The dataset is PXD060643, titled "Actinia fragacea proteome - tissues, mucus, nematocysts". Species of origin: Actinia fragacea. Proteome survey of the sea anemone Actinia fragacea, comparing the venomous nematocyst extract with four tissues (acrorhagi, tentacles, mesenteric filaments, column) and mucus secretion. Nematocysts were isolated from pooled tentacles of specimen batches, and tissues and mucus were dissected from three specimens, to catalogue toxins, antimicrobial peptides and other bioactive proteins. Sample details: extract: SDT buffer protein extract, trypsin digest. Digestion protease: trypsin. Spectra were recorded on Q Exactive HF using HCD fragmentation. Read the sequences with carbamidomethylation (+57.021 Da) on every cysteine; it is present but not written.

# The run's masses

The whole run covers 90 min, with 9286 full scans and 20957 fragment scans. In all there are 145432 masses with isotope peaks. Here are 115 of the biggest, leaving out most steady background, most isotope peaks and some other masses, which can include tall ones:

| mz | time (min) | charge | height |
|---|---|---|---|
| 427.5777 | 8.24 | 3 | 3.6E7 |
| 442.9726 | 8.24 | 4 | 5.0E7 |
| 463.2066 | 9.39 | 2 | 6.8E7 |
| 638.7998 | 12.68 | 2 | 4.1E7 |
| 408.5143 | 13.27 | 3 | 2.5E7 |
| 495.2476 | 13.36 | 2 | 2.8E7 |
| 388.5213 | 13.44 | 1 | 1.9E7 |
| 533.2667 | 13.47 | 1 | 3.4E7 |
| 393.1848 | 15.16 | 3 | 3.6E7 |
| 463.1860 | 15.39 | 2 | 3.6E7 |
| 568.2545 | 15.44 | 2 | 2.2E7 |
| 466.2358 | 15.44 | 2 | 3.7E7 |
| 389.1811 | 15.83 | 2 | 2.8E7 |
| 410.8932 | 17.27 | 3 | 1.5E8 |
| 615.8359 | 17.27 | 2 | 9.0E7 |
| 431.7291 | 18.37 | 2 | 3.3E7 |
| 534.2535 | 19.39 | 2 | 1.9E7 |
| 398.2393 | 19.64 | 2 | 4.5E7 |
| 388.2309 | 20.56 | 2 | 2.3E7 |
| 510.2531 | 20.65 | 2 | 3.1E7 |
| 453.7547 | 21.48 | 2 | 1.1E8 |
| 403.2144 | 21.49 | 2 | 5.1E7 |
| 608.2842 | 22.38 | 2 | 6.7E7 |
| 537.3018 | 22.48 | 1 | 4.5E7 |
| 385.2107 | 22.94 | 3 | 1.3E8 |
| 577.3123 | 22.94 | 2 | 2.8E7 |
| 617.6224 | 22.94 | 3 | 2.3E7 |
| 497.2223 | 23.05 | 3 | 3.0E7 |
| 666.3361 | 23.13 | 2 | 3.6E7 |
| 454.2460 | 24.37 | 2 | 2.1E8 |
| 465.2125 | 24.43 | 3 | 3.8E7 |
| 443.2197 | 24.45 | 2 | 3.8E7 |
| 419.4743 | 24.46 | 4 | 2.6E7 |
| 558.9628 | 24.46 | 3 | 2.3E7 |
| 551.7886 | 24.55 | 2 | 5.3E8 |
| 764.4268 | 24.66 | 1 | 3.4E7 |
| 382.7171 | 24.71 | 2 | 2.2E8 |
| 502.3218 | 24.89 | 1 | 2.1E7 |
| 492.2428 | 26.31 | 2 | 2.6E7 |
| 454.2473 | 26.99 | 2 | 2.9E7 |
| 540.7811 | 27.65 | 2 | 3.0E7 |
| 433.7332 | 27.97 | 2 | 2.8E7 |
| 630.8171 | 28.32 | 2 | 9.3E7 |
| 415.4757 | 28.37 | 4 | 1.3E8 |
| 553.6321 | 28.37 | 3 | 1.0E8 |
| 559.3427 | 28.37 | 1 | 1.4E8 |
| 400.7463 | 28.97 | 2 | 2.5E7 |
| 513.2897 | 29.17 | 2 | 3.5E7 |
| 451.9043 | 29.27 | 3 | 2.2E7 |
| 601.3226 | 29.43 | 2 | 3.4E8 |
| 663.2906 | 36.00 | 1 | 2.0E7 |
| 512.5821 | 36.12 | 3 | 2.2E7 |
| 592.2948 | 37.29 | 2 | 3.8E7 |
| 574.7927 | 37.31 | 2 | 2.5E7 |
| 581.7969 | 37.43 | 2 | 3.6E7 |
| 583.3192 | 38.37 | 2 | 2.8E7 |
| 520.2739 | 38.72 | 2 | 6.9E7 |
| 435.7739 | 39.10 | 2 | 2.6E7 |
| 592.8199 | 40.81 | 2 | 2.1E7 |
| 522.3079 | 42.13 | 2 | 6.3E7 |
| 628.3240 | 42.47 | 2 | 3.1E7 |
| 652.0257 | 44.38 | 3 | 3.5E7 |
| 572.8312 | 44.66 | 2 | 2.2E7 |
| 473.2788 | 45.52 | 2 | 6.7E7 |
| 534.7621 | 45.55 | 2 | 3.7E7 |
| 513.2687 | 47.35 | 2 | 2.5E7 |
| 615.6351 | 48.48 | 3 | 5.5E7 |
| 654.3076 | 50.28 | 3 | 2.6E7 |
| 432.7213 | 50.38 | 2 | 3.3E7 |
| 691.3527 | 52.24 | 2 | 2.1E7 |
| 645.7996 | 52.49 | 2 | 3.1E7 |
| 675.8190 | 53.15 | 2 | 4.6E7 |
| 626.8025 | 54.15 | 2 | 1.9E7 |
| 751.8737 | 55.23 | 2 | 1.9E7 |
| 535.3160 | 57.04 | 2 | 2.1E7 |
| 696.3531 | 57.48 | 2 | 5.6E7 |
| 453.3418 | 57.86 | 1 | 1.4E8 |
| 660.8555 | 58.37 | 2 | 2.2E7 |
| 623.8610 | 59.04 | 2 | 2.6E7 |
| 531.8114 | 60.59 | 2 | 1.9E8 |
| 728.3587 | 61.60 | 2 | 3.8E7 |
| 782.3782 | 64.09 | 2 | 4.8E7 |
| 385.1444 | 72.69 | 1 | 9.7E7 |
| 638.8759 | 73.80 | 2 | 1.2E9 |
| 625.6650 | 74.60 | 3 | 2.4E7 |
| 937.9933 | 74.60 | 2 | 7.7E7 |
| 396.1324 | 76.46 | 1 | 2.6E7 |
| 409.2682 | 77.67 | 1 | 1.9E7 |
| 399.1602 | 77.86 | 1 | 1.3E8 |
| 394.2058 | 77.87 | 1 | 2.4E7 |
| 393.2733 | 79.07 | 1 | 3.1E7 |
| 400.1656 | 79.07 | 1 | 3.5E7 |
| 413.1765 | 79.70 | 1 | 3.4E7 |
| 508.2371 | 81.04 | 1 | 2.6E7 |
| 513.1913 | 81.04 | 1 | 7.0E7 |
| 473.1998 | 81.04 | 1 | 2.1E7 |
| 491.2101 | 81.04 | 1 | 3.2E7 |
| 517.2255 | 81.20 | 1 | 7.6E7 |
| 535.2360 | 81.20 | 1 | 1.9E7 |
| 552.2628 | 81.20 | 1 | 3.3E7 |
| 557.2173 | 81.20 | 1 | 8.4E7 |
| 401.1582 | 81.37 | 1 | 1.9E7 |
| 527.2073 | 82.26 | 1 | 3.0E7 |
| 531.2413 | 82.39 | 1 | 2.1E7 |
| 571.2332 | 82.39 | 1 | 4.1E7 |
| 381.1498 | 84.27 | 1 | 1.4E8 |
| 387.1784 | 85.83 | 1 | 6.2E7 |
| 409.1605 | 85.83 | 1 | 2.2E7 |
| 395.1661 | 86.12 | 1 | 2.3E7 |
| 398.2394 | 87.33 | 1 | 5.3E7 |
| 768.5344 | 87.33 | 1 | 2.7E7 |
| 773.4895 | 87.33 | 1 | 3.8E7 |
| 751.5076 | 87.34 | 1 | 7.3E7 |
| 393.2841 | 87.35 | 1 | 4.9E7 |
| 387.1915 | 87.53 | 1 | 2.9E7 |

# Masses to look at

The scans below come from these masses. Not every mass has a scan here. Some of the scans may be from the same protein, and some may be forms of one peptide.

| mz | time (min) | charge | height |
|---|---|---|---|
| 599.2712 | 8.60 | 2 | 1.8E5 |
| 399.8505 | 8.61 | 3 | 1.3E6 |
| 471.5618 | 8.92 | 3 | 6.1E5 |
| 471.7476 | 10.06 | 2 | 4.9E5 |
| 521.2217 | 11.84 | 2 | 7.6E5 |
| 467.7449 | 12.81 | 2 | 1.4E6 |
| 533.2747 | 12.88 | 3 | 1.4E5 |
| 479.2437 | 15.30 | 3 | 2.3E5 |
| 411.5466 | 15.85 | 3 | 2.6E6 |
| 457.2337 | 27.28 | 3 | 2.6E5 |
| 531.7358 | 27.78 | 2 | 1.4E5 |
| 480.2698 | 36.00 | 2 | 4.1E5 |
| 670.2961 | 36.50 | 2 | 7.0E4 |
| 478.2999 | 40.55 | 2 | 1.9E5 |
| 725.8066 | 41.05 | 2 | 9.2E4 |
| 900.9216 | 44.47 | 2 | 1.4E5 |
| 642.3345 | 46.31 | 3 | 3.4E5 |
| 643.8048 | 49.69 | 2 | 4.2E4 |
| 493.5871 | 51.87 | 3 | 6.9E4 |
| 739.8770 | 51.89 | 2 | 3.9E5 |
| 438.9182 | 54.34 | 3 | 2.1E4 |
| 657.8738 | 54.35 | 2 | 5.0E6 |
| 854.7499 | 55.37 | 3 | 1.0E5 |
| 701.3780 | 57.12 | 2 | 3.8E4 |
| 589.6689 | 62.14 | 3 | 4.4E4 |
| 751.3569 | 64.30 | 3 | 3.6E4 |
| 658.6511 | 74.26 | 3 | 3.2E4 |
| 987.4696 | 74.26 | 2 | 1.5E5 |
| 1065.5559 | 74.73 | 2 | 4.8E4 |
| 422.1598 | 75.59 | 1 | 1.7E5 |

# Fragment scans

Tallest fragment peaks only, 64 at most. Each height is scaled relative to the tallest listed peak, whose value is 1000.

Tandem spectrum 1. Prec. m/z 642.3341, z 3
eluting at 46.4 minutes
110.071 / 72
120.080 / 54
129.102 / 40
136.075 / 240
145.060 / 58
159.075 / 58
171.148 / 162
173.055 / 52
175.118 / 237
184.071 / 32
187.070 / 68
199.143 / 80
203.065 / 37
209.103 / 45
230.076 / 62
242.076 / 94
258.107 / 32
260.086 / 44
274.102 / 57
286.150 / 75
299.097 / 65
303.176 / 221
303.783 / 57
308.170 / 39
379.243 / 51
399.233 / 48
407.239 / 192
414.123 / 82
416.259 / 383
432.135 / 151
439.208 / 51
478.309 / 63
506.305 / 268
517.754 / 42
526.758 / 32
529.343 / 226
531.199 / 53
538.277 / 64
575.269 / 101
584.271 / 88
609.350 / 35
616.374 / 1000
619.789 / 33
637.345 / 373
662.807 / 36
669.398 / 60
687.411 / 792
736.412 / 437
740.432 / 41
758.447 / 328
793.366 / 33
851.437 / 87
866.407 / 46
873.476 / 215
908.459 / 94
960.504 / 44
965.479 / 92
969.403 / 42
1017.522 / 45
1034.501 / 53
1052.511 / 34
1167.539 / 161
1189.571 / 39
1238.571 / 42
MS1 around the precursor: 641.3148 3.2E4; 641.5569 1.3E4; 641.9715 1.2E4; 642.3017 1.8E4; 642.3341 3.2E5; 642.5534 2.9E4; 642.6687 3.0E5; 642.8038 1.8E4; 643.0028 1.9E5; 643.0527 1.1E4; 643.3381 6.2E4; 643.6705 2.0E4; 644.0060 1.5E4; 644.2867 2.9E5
Peak assignments: 175.118 is y1, 303.176 is y2, 416.259 is y3, 529.343 is y4, 616.374 is y5, 687.411 is y6, 758.447 is y7, 873.476 is y8, 960.504 is y9, 1017.522 is y10, 1189.571 is y12, 199.143 is b2, 407.239 is b4, 506.305 is b5, 637.345 is b6, 736.412 is b7, 851.437 is b8, 908.459 is b9, 965.479 is b10, 1052.511 is b11, 526.758 is b11++, 1167.539 is b12, 584.271 is b12++, 1238.571 is b13, 619.789 is b13++, 286.150 is y2-NH3, 399.233 is y3-NH3, 669.398 is y6-H2O, 740.432 is y7-H2O, 1034.501 is b11-H2O, 517.754 is b11-H2O++, 575.269 is b12-H2O++, 171.148 is a2, 379.243 is a4, 478.309 is a5, 609.350 is a6, 145.060 is int. GS, 159.075 is int. AS, 173.055 is int. N(+0.98)G, 187.070 is int. DA, 203.065 is int. SD, 209.103 is int. AH, 230.076 is int. N(+0.98)GG, 242.076 is int. GSD-H2O, 258.107 is int. DAA, 260.086 is int. GSD, 274.102 is int. SDA, 308.170 is int. VAH, 439.208 is int. AHVM, 110.071 is Imm-H
What it could be:
  VVAHVMVN(+0.98)GGSDAASLLQR (confidence 99%)
Source protein: Basic proline-rich protein-like (LOC116304569, A0A6P8IVP7, Actinia tenebrosa)

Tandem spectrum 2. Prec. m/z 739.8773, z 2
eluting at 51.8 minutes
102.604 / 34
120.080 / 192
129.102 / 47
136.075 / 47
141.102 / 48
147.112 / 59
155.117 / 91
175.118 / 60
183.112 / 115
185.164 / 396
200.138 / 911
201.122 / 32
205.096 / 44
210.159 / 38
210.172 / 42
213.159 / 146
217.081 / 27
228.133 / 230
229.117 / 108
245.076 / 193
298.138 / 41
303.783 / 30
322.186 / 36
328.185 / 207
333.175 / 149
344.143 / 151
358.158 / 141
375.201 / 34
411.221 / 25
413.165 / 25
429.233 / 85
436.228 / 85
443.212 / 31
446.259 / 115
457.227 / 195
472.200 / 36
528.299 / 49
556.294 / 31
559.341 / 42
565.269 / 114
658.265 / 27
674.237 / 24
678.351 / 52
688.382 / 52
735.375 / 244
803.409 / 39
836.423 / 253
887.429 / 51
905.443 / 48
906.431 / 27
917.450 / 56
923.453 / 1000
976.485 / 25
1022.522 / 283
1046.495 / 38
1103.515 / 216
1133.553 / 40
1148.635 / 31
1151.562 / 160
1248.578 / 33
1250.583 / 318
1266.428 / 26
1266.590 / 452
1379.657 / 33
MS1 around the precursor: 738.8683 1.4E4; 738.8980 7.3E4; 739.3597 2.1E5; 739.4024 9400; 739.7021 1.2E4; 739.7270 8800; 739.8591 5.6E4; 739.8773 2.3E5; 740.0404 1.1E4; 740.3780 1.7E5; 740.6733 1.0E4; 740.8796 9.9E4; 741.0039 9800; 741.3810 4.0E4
Peak assignments: 175.118 is y1, 322.186 is y2, 436.228 is y3, 565.269 is y4, 678.351 is y5, 735.375 is y6, 836.423 is y7, 923.453 is y8, 1022.522 is y9, 1151.562 is y10, 1266.590 is y11, 213.159 is b2, 328.185 is b3, 457.227 is b4, 556.294 is b5, 905.443 is y8-H2O, 906.431 is y8-NH3, 1133.553 is y10-H2O, 1248.578 is y11-H2O, 185.164 is a2, 429.233 is a4, 528.299 is a5, 201.122 is int. LD-CO, 217.081 is int. DE-CO, 229.117 is int. LD, 245.076 is int. DE, 344.143 is int. DEV, 358.158 is int. LDE, 120.080 is Imm-F
What it could be:
  VLDEVSTGIENFR (confidence 99%)
Source protein: Tropomyosin-2-like (LOC116287308, A0A6P8H2K8, Actinia tenebrosa)

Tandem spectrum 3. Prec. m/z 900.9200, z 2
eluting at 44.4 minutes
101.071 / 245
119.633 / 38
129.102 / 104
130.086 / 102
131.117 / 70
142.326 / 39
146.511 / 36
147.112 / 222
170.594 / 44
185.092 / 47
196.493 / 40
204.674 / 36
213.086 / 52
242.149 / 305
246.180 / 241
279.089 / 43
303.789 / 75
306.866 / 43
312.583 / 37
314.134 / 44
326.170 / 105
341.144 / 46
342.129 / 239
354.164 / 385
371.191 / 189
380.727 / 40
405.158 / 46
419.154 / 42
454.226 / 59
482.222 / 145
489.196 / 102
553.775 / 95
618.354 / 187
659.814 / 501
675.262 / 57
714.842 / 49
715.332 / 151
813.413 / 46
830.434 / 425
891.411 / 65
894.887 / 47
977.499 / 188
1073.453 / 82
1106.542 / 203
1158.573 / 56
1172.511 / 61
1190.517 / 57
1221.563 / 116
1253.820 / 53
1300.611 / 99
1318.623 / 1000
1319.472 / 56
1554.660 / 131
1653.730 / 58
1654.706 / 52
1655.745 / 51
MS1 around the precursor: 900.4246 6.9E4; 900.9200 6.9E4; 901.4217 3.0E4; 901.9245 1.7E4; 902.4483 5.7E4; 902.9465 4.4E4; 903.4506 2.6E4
Peak assignments: none
What it could be: none found

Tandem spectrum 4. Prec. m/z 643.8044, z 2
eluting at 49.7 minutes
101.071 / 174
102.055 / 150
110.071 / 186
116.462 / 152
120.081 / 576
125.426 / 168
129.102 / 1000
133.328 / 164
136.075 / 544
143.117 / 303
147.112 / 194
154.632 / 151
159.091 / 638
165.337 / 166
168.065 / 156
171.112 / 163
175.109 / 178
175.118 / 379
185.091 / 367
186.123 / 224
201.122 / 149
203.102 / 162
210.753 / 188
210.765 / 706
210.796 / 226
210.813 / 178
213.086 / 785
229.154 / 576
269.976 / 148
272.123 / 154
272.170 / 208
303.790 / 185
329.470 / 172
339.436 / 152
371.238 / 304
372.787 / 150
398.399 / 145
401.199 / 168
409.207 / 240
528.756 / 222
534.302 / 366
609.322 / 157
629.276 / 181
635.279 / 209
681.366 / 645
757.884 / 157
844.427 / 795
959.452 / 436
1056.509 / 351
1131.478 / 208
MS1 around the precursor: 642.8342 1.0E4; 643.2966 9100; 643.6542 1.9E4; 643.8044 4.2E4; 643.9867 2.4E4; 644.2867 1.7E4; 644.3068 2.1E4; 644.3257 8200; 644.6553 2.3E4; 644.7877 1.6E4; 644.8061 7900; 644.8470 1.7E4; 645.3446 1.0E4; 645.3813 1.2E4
Peak assignments: 175.118 is y1, 272.170 is y2, 371.238 is y3, 534.302 is y4, 681.366 is y5, 844.427 is y6, 959.452 is y7, 1056.509 is y8, 528.756 is y8++, 213.086 is b2-H2O, 102.055 is a1, 203.102 is a2, 635.279 is prec-NH3++, 120.081 is Imm-F, 136.075 is Imm-Y
What it could be:
  ETPDYFYVPR (confidence 99%)
Source protein: Uncharacterized protein LOC116290833 (LOC116290833, A0A6P8HMD4, Actinia tenebrosa)

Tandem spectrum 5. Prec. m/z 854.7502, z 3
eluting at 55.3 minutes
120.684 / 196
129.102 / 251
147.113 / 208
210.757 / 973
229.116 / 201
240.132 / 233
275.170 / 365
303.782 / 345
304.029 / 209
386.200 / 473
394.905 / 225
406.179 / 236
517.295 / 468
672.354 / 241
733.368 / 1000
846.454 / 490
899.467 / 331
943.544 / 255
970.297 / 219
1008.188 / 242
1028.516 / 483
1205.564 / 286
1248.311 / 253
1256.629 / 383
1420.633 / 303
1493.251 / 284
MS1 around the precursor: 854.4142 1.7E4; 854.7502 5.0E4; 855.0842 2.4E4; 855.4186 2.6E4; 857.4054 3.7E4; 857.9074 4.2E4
Peak assignments: 147.113 is y1, 275.170 is y2, 517.295 is y4, 733.368 is y6, 846.454 is y7, 1420.633 is y12, 672.354 is b6, 899.467 is b9, 1028.516 is b10, 1256.629 is b12, 129.102 is y1-H2O, 386.200 is y3-H2O, 229.116 is int. LD
What it could be:
  ATEKELGGLELDTDDQLTN(+0.98)IEQK picked at isotope +1 (confidence 90%)
Source protein: Tropomyosin-2-like (LOC116287308, A0A6P8H2K8, Actinia tenebrosa)

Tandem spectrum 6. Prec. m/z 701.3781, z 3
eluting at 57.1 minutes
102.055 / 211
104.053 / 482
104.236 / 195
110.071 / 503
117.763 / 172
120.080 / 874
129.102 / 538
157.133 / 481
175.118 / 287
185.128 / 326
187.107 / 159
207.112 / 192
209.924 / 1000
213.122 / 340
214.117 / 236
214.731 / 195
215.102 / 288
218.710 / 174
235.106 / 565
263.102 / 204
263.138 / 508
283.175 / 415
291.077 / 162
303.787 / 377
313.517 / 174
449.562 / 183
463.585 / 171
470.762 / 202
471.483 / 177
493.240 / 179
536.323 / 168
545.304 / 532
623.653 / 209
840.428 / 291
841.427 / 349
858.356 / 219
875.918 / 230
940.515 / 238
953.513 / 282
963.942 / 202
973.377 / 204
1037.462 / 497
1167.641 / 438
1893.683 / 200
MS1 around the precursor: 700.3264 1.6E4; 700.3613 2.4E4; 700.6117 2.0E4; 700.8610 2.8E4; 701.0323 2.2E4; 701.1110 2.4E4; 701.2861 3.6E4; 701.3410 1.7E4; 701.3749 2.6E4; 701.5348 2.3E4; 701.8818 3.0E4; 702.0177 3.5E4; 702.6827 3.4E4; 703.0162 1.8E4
Peak assignments: none
What it could be: unknown

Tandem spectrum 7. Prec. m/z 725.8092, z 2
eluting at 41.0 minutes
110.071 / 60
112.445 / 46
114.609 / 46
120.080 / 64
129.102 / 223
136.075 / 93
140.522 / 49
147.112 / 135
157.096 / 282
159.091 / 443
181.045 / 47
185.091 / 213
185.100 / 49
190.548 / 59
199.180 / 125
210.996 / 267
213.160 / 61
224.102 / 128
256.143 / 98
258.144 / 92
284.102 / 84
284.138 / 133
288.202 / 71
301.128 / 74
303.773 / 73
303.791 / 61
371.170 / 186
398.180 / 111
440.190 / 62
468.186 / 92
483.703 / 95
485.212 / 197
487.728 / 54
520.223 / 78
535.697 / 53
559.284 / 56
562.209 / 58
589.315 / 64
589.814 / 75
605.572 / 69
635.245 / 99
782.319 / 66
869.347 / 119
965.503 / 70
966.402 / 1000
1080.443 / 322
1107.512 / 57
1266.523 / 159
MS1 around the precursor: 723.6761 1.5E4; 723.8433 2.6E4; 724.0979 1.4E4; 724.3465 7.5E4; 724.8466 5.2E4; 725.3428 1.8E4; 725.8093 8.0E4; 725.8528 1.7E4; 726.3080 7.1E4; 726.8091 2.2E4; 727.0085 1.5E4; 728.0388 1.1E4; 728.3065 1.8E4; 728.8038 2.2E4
Peak assignments: 147.112 is y1, 520.223 is y4, 635.245 is y5, 782.319 is y6, 869.347 is y7, 966.402 is y8, 483.703 is y8++, 1080.443 is y9, 1266.523 is y10, 185.091 is b2, 371.170 is b3, 485.212 is b4, 129.102 is y1-H2O, 258.144 is y2-H2O, 468.186 is b4-NH3, 157.096 is a2, 256.143 is int. PW-CO, 284.138 is int. PW, 301.128 is int. WN, 398.180 is int. PWN, 562.209 is int. PSFDD, 120.080 is Imm-F, 159.091 is Imm-W
What it could be:
  SPWNPSFDDEEK (confidence 99%)
Source protein: Nesprin-1-like (LOC116308019, A0A6P8J3K3, Actinia tenebrosa)

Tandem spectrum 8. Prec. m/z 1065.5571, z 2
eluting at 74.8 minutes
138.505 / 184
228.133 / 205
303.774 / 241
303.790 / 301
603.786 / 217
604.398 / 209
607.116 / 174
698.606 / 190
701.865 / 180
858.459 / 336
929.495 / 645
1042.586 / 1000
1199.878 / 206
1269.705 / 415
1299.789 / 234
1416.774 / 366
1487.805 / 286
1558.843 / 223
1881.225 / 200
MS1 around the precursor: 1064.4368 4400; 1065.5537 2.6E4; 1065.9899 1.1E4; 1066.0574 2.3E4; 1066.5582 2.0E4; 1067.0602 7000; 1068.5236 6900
Peak assignments: 858.459 is y8, 929.495 is y9, 1042.586 is y10, 1269.705 is y12, 1416.774 is y13, 1487.805 is y14, 1558.843 is y15, 228.133 is b2
What it could be:
  LNEQSAAFNILAGNLENAIK (confidence 90%)
Source protein: Basic proline-rich protein-like (LOC116304569, A0A6P8IVP7, Actinia tenebrosa)

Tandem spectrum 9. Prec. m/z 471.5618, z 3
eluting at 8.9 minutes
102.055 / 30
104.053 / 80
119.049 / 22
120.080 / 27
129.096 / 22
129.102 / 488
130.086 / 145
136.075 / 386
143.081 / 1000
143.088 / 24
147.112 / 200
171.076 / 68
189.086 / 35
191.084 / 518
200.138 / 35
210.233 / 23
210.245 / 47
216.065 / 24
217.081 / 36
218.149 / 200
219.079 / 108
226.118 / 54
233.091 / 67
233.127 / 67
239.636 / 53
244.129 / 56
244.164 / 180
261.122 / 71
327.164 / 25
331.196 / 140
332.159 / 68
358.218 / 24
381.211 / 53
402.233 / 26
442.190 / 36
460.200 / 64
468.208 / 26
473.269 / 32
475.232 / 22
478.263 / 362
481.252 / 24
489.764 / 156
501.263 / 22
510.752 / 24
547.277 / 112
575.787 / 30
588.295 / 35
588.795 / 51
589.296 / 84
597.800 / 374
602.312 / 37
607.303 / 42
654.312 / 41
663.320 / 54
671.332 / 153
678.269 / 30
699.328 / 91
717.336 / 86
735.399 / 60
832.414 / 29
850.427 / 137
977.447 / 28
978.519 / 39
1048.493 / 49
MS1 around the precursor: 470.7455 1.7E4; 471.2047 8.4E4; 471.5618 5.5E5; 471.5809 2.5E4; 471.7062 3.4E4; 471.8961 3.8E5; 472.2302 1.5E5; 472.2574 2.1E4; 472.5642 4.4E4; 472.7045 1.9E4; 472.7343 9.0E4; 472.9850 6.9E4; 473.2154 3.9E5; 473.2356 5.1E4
Peak assignments: 147.112 is y1, 218.149 is y2, 381.211 is y3, 478.263 is y4, 239.636 is y4++, 607.303 is y5, 735.399 is y6, 850.427 is y7, 978.519 is y8, 489.764 is y8++, 547.277 is y9++, 597.800 is y10++, 663.320 is y11++, 219.079 is b2, 678.269 is b6, 468.208 is b8++, 129.102 is y1-H2O, 130.086 is y1-NH3, 200.138 is y2-H2O, 589.296 is y5-H2O, 832.414 is y7-H2O, 481.252 is y8-NH3++, 588.795 is y10-H2O++, 654.312 is y11-H2O++, 191.084 is a2, 189.086 is int. TD-CO, 217.081 is int. TD, 233.127 is int. PY-CO, 244.129 is int. DK, 261.122 is int. PY, 332.159 is int. PYA, 460.200 is int. TDKD, 501.263 is int. KDKE, 102.055 is Imm-E, 104.053 is Imm-M, 136.075 is Imm-Y
What it could be:
  SMTDKDKEPYAK (confidence 99%)
Source protein: High mobility group protein B1-like isoform X1 (LOC116287348, A0A6P8HBL0, Actinia tenebrosa)

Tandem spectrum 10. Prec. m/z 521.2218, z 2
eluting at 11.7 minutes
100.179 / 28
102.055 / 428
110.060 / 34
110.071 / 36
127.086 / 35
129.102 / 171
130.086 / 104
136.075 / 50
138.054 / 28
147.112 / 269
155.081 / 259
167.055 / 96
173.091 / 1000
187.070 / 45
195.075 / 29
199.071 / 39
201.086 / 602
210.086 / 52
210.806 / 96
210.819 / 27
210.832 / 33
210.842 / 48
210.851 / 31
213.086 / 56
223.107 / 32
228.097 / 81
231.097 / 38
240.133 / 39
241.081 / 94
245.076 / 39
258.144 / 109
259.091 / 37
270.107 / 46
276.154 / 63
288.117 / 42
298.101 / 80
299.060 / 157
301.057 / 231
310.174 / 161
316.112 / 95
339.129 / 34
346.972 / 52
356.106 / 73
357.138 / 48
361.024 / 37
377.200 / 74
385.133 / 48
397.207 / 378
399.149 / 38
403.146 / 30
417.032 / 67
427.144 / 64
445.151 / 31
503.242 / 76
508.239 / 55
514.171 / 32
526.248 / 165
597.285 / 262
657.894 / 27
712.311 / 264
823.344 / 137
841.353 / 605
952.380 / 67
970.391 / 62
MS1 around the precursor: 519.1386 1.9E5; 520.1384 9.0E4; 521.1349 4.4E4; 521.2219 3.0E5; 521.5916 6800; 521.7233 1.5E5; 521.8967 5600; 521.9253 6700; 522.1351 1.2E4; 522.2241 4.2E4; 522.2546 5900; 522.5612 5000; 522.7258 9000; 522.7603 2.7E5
Peak assignments: 147.112 is y1, 310.174 is y2, 397.207 is y3, 526.248 is y4, 597.285 is y5, 712.311 is y6, 841.353 is y7, 970.391 is y8, 201.086 is b2, 445.151 is b4, 129.102 is y1-H2O, 130.086 is y1-NH3, 508.239 is y4-H2O, 823.344 is y7-H2O, 952.380 is y8-H2O, 427.144 is b4-H2O, 173.091 is a2, 187.070 is int. DA, 231.097 is int. EE-CO, 241.081 is int. EE-H2O, 245.076 is int. ED, 259.091 is int. EE, 270.107 is int. AES-H2O, 288.117 is int. AES, 298.101 is int. EDA-H2O, 316.112 is int. EDA, 403.146 is int. DAES, 102.055 is Imm-E, 136.075 is Imm-Y
What it could be:
  AEEDAESYK (confidence 99%)
Source protein: Tropomyosin-2-like (LOC116287308, A0A6P8H2K8, Actinia tenebrosa)

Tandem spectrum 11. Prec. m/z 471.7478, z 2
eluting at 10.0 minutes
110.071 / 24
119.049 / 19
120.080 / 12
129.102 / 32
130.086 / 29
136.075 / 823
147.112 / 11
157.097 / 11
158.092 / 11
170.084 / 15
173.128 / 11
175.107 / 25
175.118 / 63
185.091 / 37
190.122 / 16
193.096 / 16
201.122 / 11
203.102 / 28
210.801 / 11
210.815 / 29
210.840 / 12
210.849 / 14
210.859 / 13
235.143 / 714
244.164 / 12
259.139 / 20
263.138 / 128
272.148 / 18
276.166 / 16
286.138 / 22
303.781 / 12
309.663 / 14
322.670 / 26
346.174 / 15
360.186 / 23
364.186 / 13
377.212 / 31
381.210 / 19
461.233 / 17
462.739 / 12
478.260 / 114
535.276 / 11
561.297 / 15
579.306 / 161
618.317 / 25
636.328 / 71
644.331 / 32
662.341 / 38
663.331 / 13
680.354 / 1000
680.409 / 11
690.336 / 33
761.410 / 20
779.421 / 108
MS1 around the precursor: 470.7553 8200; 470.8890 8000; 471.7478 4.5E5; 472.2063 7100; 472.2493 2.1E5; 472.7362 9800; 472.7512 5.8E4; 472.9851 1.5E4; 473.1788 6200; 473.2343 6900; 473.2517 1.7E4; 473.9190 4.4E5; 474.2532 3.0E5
Peak assignments: 175.118 is y1, 276.166 is y2, 377.212 is y3, 478.260 is y4, 579.306 is y5, 680.354 is y6, 779.421 is y7, 263.138 is b2, 364.186 is b3, 158.092 is y1-NH3, 259.139 is y2-NH3, 360.186 is y3-NH3, 461.233 is y4-NH3, 561.297 is y5-H2O, 662.341 is y6-H2O, 663.331 is y6-NH3, 761.410 is y7-H2O, 381.210 is y7-H2O++, 346.174 is b3-H2O, 235.143 is a2, 462.739 is prec-H2O++, 173.128 is int. VT-CO, 175.107 is int. TT-CO, 185.091 is int. TT-H2O, 201.122 is int. VT, 203.102 is int. TT, 136.075 is Imm-Y
What it could be:
  YVTTTTTR (confidence 99%)
Source protein: Nesprin-1-like (LOC116308019, A0A6P8J3K3, Actinia tenebrosa)

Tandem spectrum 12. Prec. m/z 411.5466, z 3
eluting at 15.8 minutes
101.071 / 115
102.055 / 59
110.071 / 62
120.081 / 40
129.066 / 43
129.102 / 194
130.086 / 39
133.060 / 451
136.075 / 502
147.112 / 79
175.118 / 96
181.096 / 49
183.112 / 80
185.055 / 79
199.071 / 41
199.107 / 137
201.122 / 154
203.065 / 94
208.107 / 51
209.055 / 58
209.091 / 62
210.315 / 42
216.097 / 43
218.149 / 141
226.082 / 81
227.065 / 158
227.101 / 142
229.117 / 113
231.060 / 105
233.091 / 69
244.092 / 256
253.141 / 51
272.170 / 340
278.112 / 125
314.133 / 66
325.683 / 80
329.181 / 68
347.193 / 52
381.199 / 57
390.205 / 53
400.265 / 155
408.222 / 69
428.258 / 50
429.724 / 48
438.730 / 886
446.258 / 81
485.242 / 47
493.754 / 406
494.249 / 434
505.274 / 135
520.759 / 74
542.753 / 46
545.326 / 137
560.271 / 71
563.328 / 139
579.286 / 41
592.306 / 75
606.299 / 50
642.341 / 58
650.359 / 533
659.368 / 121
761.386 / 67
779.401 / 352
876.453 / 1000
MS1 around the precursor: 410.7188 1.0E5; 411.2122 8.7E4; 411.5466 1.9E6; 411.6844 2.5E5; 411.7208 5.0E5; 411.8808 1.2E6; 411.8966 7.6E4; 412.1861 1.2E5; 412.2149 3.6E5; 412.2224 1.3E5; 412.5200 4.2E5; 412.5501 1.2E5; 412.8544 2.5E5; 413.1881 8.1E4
Peak assignments: 175.118 is y1, 272.170 is y2, 400.265 is y3, 563.328 is y4, 650.359 is y5, 325.683 is y5++, 779.401 is y6, 390.205 is y6++, 876.453 is y7, 438.730 is y7++, 560.271 is y9++, 229.117 is b2, 761.386 is y6-H2O, 381.199 is y6-H2O++, 429.724 is y7-H2O++, 493.754 is y8-H2O++, 494.249 is y8-NH3++, 520.759 is b9-H2O++, 201.122 is a2, 329.181 is a3, 199.107 is int. PE-CO, 209.091 is int. PE-H2O, 216.097 is int. DQ-CO, 227.101 is int. PE, 244.092 is int. DQ, 314.133 is int. PES, 101.071 is Imm-Q, 102.055 is Imm-E, 136.075 is Imm-Y
What it could be:
  IDQPESYKPR (confidence 99%)
Source protein: Gelsolin-like protein 1 (LOC116300251, A0A6P8IEX9, Actinia tenebrosa)

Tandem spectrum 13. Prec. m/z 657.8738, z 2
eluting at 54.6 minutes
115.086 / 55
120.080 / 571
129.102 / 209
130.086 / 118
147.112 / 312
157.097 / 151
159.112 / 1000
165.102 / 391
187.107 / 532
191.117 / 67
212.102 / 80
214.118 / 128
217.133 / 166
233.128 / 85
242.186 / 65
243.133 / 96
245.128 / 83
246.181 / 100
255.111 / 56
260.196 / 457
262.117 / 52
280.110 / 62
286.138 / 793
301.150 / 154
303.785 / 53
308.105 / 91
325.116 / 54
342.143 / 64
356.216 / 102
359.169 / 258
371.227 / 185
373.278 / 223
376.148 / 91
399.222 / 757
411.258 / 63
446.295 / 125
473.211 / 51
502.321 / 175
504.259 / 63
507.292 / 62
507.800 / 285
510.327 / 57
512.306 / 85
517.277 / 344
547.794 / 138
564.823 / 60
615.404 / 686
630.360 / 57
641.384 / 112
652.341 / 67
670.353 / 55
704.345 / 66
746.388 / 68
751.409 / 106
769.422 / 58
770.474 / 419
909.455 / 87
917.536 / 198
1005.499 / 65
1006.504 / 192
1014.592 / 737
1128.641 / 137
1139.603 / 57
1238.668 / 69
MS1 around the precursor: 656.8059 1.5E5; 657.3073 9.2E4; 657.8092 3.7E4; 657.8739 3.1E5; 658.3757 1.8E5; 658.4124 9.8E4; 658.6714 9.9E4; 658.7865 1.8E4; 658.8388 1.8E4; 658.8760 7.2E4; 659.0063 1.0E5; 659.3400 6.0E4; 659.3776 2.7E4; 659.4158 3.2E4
Peak assignments: 147.112 is y1, 246.181 is y2, 446.295 is y4, 770.474 is y7, 917.536 is y8, 1014.592 is y9, 507.800 is y9++, 1128.641 is y10, 564.823 is y10++, 187.107 is b2, 301.150 is b3, 129.102 is y1-H2O, 130.086 is y1-NH3, 159.112 is a2, 359.169 is int. NPF, 411.258 is int. PITV, 473.211 is int. NPFN, 510.327 is int. PITVV, 670.353 is int. PFNPIT, 120.080 is Imm-F
What it could be:
  SVNPFNPITVVK (confidence 99%)
Source protein: Gelsolin-like protein 1 (LOC116300251, A0A6P8IEX9, Actinia tenebrosa)

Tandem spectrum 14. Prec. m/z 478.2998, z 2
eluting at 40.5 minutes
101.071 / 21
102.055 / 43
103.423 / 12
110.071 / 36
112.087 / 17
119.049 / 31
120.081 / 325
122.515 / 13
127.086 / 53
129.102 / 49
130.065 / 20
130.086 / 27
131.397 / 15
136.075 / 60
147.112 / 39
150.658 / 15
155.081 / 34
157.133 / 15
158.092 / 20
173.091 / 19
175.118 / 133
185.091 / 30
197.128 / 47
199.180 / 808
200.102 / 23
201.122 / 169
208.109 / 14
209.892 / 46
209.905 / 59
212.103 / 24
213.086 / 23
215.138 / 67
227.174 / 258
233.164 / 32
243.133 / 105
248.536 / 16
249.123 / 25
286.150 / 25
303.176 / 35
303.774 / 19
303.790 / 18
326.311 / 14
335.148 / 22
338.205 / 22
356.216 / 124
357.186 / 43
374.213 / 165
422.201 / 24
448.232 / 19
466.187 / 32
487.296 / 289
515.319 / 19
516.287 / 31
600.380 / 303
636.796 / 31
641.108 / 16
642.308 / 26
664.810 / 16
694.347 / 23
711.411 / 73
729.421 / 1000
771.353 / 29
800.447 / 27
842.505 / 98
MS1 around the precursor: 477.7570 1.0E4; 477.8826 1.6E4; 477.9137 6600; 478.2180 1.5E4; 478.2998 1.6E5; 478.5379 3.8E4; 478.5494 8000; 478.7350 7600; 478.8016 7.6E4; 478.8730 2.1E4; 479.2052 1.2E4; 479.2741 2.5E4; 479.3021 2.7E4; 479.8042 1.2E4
Peak assignments: 175.118 is y1, 303.176 is y2, 374.213 is y3, 487.296 is y4, 600.380 is y5, 729.421 is y6, 842.505 is y7, 227.174 is b2, 356.216 is b3, 158.092 is y1-NH3, 286.150 is y2-NH3, 357.186 is y3-NH3, 711.411 is y6-H2O, 338.205 is b3-H2O, 199.180 is a2, 200.102 is int. AQ, 215.138 is int. IE-CO, 243.133 is int. IE, 101.071 is Imm-Q, 102.055 is Imm-E, 112.087 is Imm-R-NH3
What it could be:
  LIEIIAQR (confidence 99%)
Source protein: Annexin (LOC116308481, A0A6P8JAL5, Actinia tenebrosa)

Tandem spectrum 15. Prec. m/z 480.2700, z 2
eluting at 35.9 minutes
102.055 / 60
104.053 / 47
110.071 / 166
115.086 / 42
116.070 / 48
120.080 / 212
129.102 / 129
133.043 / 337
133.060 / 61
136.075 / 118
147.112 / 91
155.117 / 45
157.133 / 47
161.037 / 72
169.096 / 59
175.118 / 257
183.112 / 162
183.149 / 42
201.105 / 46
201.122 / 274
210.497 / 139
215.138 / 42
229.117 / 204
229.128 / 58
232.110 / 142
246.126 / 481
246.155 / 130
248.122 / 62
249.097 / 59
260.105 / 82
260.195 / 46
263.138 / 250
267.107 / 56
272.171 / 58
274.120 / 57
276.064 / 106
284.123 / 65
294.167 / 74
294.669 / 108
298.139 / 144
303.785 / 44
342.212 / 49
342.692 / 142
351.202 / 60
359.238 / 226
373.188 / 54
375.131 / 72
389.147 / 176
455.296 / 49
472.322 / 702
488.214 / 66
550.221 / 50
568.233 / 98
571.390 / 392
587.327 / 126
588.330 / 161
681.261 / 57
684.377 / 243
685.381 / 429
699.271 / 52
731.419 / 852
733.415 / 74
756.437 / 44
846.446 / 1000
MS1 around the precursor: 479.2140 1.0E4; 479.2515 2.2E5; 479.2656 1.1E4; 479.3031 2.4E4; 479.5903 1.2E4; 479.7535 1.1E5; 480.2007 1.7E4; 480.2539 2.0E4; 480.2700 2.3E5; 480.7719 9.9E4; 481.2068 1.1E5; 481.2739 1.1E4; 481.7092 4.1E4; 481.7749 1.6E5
Peak assignments: 175.118 is y1, 246.155 is y2, 359.238 is y3, 472.322 is y4, 571.390 is y5, 731.419 is y6, 846.446 is y7, 229.117 is b2, 389.147 is b3, 488.214 is b4, 229.128 is y2-NH3, 342.212 is y3-NH3, 455.296 is y4-NH3, 201.122 is a2, 232.110 is int. CV-CO, 260.105 is int. CV, 276.064 is int. DC, 373.188 is int. CVL, 375.131 is int. DCV, 133.043 is Imm-C(cam)
What it could be:
  IDCVLIAR (confidence 99%)
Source protein: S-methyl-5'-thioadenosine phosphorylase (LOC116299159, A0A6P8I522, Actinia tenebrosa)

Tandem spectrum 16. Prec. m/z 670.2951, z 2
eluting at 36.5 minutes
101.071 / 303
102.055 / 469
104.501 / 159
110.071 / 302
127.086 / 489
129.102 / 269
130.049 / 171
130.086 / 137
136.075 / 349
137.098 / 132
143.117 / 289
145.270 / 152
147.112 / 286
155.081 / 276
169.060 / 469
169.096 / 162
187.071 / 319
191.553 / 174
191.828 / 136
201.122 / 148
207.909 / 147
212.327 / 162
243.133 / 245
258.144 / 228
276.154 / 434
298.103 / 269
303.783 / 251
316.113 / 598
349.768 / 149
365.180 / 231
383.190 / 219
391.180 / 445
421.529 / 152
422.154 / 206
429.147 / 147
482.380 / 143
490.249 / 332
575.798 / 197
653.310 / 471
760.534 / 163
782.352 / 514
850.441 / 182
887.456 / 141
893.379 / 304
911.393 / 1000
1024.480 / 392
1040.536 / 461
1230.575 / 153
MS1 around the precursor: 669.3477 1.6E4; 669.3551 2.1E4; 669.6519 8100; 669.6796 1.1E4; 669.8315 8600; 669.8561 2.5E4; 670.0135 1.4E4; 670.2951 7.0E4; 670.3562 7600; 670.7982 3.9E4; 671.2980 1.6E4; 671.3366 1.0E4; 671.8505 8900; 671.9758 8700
Peak assignments: 147.112 is y1, 276.154 is y2, 391.180 is y3, 490.249 is y4, 653.310 is y5, 782.352 is y6, 911.393 is y7, 1024.480 is y8, 187.071 is b2, 316.113 is b3, 129.102 is y1-H2O, 130.086 is y1-NH3, 258.144 is y2-H2O, 893.379 is y7-H2O, 169.060 is b2-H2O, 298.103 is b3-H2O, 102.055 is a1, 243.133 is int. EI, 422.154 is int. EEY, 136.075 is Imm-Y
What it could be:
  EGEIEEYVDEK (confidence 99%)
Source protein: Nesprin-1-like (LOC116308019, A0A6P8J3K3, Actinia tenebrosa)

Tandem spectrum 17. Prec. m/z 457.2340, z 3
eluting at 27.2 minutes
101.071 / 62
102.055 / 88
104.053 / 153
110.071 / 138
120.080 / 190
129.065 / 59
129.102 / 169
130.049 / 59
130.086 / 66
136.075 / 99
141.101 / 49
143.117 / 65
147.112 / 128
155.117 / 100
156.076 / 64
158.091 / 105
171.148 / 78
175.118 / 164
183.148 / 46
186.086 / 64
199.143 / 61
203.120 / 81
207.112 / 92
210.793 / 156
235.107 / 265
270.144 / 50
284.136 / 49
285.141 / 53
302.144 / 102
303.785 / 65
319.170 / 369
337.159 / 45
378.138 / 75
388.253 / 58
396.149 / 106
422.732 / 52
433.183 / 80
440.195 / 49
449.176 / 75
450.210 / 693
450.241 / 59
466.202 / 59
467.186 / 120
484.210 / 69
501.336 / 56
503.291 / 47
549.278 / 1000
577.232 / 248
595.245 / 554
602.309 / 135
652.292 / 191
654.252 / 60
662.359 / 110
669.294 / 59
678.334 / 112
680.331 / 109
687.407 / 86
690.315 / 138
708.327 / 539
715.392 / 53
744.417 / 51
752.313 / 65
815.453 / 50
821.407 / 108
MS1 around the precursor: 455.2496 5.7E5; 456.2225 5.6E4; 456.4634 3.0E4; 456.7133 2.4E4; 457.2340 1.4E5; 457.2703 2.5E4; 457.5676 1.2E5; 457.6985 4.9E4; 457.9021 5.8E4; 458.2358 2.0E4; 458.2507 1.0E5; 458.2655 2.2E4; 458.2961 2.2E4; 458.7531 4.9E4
Peak assignments: 175.118 is y1, 319.170 is y3, 450.210 is y4, 549.278 is y5, 662.359 is y6, 396.149 is b3, 467.186 is b4, 595.245 is b5, 708.327 is b6, 821.407 is b7, 158.091 is y1-NH3, 302.144 is y3-NH3, 433.183 is y4-NH3, 378.138 is b3-H2O, 449.176 is b4-H2O, 577.232 is b5-H2O, 690.315 is b6-H2O, 102.055 is a1, 680.331 is a6, 337.159 is int. HAQ, 450.241 is int. HAQI, 466.202 is int. EHAQ, 101.071 is Imm-Q, 104.053 is Imm-M, 110.071 is Imm-H
What it could be:
  EEHAQIIVMGSR (confidence 99%)
Source protein: Uncharacterized protein LOC116306811 (LOC116306811, A0A6P8J433, Actinia tenebrosa)

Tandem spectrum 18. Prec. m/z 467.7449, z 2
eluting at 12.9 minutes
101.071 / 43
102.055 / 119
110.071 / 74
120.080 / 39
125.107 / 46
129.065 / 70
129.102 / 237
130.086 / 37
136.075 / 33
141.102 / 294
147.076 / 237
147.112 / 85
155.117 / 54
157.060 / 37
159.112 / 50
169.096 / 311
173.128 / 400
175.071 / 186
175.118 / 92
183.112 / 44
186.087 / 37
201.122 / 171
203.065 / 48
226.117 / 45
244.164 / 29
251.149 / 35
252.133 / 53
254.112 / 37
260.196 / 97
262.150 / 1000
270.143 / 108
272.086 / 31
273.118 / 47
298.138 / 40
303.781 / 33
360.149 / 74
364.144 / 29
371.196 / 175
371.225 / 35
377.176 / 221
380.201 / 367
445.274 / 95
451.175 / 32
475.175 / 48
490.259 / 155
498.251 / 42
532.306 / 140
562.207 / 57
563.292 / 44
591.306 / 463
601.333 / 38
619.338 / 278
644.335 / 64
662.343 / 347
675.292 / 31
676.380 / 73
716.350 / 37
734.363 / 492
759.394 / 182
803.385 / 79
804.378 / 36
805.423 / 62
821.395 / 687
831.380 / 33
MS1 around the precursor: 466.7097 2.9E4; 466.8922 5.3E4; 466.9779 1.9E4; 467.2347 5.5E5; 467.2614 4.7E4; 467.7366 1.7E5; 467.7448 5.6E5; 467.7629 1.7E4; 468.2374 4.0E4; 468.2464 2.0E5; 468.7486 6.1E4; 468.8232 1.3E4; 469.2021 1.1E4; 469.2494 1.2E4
Peak assignments: 147.112 is y1, 260.196 is y2, 445.274 is y4, 532.306 is y5, 619.338 is y6, 734.363 is y7, 821.395 is y8, 201.122 is b2, 675.292 is b7, 129.102 is y1-H2O, 130.086 is y1-NH3, 371.225 is y3-NH3, 601.333 is y6-H2O, 716.350 is y7-H2O, 803.385 is y8-H2O, 183.112 is b2-H2O, 298.138 is b3-H2O, 173.128 is a2, 273.118 is int. SGQ, 360.149 is int. SSGQ, 101.071 is Imm-Q
What it could be:
  LSDSSGQLK (confidence 99%)
Source protein: Gelsolin-like protein 1 (LOC116300251, A0A6P8IEX9, Actinia tenebrosa)

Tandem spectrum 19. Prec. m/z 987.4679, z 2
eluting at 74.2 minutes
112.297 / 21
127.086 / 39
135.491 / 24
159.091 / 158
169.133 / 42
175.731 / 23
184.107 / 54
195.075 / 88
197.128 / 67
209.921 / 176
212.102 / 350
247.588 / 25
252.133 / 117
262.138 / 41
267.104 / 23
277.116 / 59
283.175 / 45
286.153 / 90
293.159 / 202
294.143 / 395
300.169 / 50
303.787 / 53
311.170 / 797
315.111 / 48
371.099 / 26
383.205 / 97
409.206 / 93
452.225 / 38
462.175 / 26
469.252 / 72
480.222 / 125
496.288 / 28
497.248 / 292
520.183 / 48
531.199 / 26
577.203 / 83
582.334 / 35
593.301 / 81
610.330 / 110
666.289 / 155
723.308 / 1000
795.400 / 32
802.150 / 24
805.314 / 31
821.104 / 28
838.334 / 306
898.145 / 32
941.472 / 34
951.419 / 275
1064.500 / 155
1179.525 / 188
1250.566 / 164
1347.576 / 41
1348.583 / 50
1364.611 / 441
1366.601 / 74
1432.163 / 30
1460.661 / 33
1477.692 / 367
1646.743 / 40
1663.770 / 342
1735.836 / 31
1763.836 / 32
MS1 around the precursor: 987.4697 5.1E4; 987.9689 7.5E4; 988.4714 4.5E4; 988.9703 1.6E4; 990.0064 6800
Peak assignments: 262.138 is y2, 409.206 is y3, 666.289 is y5, 723.308 is y6, 838.334 is y7, 951.419 is y8, 1064.500 is y9, 1179.525 is y10, 1250.566 is y11, 1364.611 is y12, 1477.692 is y13, 1663.770 is y14, 212.102 is b2, 311.170 is b3, 497.248 is b4, 610.330 is b5, 1347.576 is y12-NH3, 1460.661 is y13-NH3, 1646.743 is y14-NH3, 195.075 is b2-NH3, 293.159 is b3-H2O, 294.143 is b3-NH3, 480.222 is b4-NH3, 593.301 is b5-NH3, 184.107 is a2, 283.175 is a3, 469.252 is a4, 582.334 is a5, 169.133 is int. PV-CO, 197.128 is int. PV, 286.153 is int. VW, 300.169 is int. WL, 315.111 is int. GPC, 383.205 is int. PVW, 462.175 is int. GPCF, 496.288 is int. PVWL, 520.183 is int. PCFD, 159.091 is Imm-W, 1348.583 is y12-NH3 M+1
What it could be:
  NPVWLNADILDGPCFDK (confidence 90%)
Source protein: Protein FAM151A-like (LOC116290934, A0A6P8HDZ8, Actinia tenebrosa)

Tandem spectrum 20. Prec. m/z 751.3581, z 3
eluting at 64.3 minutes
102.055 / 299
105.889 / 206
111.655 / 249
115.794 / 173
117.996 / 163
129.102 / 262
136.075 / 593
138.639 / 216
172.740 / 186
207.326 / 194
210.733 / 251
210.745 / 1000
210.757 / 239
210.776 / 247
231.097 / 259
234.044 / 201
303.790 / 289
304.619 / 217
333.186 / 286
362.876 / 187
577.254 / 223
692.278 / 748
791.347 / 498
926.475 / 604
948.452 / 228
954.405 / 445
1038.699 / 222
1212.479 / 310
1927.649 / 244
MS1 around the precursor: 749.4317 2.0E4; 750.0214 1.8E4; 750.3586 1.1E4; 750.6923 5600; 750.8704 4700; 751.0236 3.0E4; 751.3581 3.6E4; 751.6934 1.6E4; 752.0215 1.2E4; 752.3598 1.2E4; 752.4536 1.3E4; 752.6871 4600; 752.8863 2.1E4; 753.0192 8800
Peak assignments: 333.186 is y3, 577.254 is y5, 692.278 is y6, 791.347 is y7, 954.405 is y8, 1212.479 is y10, 231.097 is b2, 926.475 is b8, 102.055 is Imm-E, 136.075 is Imm-Y
What it could be:
  TELKPDELIEEYVDEDGTR picked at isotope +1 (confidence 90%)
Source protein: Nesprin-1-like (LOC116308019, A0A6P8J3K3, Actinia tenebrosa)

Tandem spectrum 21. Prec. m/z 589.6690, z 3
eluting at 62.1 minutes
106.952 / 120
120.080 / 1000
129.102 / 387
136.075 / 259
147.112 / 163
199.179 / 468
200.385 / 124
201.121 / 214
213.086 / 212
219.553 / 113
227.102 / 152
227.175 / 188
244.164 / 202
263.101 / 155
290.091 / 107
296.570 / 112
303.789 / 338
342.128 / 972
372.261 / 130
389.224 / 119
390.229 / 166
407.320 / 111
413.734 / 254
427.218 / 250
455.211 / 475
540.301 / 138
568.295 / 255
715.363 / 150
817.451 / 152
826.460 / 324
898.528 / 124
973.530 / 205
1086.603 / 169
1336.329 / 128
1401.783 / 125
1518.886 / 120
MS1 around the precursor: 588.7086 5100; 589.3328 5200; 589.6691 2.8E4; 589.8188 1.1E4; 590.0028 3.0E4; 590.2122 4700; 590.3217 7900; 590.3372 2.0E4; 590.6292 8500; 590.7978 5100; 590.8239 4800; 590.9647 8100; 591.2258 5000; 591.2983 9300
Peak assignments: 147.112 is y1, 244.164 is y2, 372.261 is y3, 826.460 is y7, 413.734 is y7++, 973.530 is y8, 1086.603 is y9, 227.175 is b2, 568.295 is b5, 129.102 is y1-H2O, 199.179 is a2, 540.301 is a5, 342.128 is int. PDE, 455.211 is int. LPDE, 715.363 is int. PDEILF, 120.080 is Imm-F
What it could be:
  ILPDEILFPEDIKPK (confidence 99%)
Source protein: Nesprin-1-like (LOC116308019, A0A6P8J3K3, Actinia tenebrosa)

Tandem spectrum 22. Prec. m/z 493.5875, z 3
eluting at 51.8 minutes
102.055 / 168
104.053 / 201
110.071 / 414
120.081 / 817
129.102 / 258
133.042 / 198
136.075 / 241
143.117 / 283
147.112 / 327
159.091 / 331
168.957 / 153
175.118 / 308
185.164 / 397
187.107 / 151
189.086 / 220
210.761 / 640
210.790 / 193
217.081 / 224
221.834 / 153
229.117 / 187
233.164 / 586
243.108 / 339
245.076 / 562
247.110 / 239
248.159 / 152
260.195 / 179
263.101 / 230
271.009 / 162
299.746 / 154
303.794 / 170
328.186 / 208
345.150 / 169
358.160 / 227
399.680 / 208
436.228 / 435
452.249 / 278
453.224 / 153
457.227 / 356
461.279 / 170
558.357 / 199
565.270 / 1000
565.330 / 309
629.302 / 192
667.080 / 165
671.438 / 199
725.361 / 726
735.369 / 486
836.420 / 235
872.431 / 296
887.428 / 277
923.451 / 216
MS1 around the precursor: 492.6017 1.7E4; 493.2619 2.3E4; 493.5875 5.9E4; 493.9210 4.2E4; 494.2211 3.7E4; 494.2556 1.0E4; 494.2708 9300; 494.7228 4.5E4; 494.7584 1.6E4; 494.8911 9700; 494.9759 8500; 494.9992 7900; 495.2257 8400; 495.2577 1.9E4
Same neutral mass as scan 2, at another charge and at about the same time. Shared peaks include that scan's b3, b4, y1, y3, y4, y6, y7 and y8.
Peak assignments: 175.118 is y1, 436.228 is y3, 565.270 is y4, 735.369 is y6, 836.420 is y7, 923.451 is y8, 328.186 is b3, 457.227 is b4, 453.224 is y8-H2O++, 185.164 is a2, 358.160 is int. LDE, 102.055 is Imm-E, 120.081 is Imm-F
What it could be:
  VLDEVSTGIENFR (confidence 99%)
Source protein: Tropomyosin-2-like (LOC116287308, A0A6P8H2K8, Actinia tenebrosa)

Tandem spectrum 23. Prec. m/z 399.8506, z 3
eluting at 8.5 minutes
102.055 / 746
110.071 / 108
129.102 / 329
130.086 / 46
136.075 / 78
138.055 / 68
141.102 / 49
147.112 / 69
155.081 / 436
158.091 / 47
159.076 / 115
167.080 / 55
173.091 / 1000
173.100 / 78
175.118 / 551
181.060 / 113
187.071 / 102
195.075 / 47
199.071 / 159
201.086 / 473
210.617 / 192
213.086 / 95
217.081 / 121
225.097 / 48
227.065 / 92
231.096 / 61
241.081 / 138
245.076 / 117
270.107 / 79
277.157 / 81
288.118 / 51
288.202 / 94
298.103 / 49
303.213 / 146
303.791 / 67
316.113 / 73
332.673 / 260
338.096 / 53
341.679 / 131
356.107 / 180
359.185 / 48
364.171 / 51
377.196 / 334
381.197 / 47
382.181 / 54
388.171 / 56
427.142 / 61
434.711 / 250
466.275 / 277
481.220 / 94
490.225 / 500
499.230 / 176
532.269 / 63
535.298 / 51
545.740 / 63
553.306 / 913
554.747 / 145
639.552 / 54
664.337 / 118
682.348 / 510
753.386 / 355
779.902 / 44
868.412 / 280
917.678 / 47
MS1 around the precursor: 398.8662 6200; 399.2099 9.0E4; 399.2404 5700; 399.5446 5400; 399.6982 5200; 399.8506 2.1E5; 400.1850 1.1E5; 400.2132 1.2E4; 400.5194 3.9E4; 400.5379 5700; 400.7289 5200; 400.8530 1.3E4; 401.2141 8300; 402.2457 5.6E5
Relative to scan 10, the neutral mass is about 156.10 Da heavier. The peaks in common include scan 10's b2. Moved by the same mass: scan 10's y1 to 303.213 (y2 here), y2 to 466.275 (y3 here), y3 to 553.306 (y4 here), y4 to 682.348 (y5 here), y5 to 753.386 (y6 here).
Peak assignments: 175.118 is y1, 303.213 is y2, 466.275 is y3, 553.306 is y4, 277.157 is y4++, 682.348 is y5, 341.679 is y5++, 753.386 is y6, 377.196 is y6++, 868.412 is y7, 434.711 is y7++, 499.230 is y8++, 201.086 is b2, 158.091 is y1-NH3, 535.298 is y4-H2O, 664.337 is y5-H2O, 332.673 is y5-H2O++, 490.225 is y8-H2O++, 554.747 is y9-H2O++, 427.142 is b4-H2O, 173.091 is a2, 159.076 is int. DA-CO, 187.071 is int. DA, 199.071 is int. ES-H2O, 217.081 is int. ES, 227.065 is int. ED-H2O, 245.076 is int. ED, 270.107 is int. AES-H2O, 288.118 is int. AES, 298.103 is int. EDA-H2O, 316.113 is int. EDA, 102.055 is Imm-E, 136.075 is Imm-Y
What it could be:
  AEEDAESYKR (confidence 99%)
Source protein: Tropomyosin-2-like (LOC116287308, A0A6P8H2K8, Actinia tenebrosa)

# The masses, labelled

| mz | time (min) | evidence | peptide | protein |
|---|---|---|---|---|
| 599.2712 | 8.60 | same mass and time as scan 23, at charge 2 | AEEDAESYKR | Tropomyosin-2-like (A0A6P8H2K8) |
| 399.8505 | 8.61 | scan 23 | AEEDAESYKR | Tropomyosin-2-like (A0A6P8H2K8) |
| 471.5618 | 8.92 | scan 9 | SMTDKDKEPYAK | High mobility group protein B1-like isoform X1 (A0A6P8HBL0) |
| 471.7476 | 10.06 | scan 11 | YVTTTTTR | Nesprin-1-like (A0A6P8J3K3) |
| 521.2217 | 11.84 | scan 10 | AEEDAESYK | Tropomyosin-2-like (A0A6P8H2K8) |
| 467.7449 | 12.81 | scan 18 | LSDSSGQLK | Gelsolin-like protein 1 (A0A6P8IEX9) |
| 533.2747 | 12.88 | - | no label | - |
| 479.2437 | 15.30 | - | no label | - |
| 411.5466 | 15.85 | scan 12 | IDQPESYKPR | Gelsolin-like protein 1 (A0A6P8IEX9) |
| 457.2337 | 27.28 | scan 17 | EEHAQIIVMGSR | Uncharacterized protein LOC116306811 (A0A6P8J433) |
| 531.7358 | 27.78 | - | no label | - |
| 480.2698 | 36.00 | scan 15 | IDCVLIAR | S-methyl-5'-thioadenosine phosphorylase (A0A6P8I522) |
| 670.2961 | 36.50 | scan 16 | EGEIEEYVDEK | Nesprin-1-like (A0A6P8J3K3) |
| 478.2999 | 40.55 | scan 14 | LIEIIAQR | Annexin (A0A6P8JAL5) |
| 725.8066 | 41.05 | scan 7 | SPWNPSFDDEEK | Nesprin-1-like (A0A6P8J3K3) |
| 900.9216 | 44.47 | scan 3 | no label | - |
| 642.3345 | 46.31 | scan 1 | VVAHVMVN(+0.98)GGSDAASLLQR | Basic proline-rich protein-like (A0A6P8IVP7) |
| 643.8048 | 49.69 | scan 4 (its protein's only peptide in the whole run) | ETPDYFYVPR | Uncharacterized protein LOC116290833 (A0A6P8HMD4) (rests on one peptide) |
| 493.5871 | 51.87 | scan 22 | VLDEVSTGIENFR | Tropomyosin-2-like (A0A6P8H2K8) |
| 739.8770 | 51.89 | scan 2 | VLDEVSTGIENFR | Tropomyosin-2-like (A0A6P8H2K8) |
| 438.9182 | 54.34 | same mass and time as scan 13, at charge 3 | SVNPFNPITVVK | Gelsolin-like protein 1 (A0A6P8IEX9) |
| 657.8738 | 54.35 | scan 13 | SVNPFNPITVVK | Gelsolin-like protein 1 (A0A6P8IEX9) |
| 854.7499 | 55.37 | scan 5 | ATEKELGGLELDTDDQLTN(+0.98)IEQK picked at isotope +1 | Tropomyosin-2-like (A0A6P8H2K8) |
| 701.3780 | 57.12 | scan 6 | no label | - |
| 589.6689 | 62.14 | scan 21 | ILPDEILFPEDIKPK | Nesprin-1-like (A0A6P8J3K3) |
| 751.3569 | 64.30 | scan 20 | TELKPDELIEEYVDEDGTR picked at isotope +1 | Nesprin-1-like (A0A6P8J3K3) |
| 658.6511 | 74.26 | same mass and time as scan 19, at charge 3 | NPVWLNADILDGPCFDK | Protein FAM151A-like (A0A6P8HDZ8) |
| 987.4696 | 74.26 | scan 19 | NPVWLNADILDGPCFDK | Protein FAM151A-like (A0A6P8HDZ8) |
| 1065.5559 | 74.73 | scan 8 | LNEQSAAFNILAGNLENAIK | Basic proline-rich protein-like (A0A6P8IVP7) |
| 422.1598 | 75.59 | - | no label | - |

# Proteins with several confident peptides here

- Scans 1 and 8: 2 peptides of Basic proline-rich protein-like (LOC116304569, A0A6P8IVP7, Actinia tenebrosa). These scans cover residues 214-233 and 262-280 of its 302 residues.
- Scans 2, 5, 10, 22 and 23: 4 peptides of Tropomyosin-2-like (LOC116287308, A0A6P8H2K8, Actinia tenebrosa). These scans cover residues 44-53, 88-110 and 215-227 of its 248 residues.
- Scans 7, 11, 16, 20 and 21: 5 peptides of Nesprin-1-like (LOC116308019, A0A6P8J3K3, Actinia tenebrosa). These scans cover residues 2428-2438, 2698-2716, 2919-2926, 3205-3219 and 3242-3253 of its 13081 residues.
- Scans 12, 13 and 18: 3 peptides of Gelsolin-like protein 1 (LOC116300251, A0A6P8IEX9, Actinia tenebrosa). These scans cover residues 159-168, 281-289 and 345-356 of its 369 residues.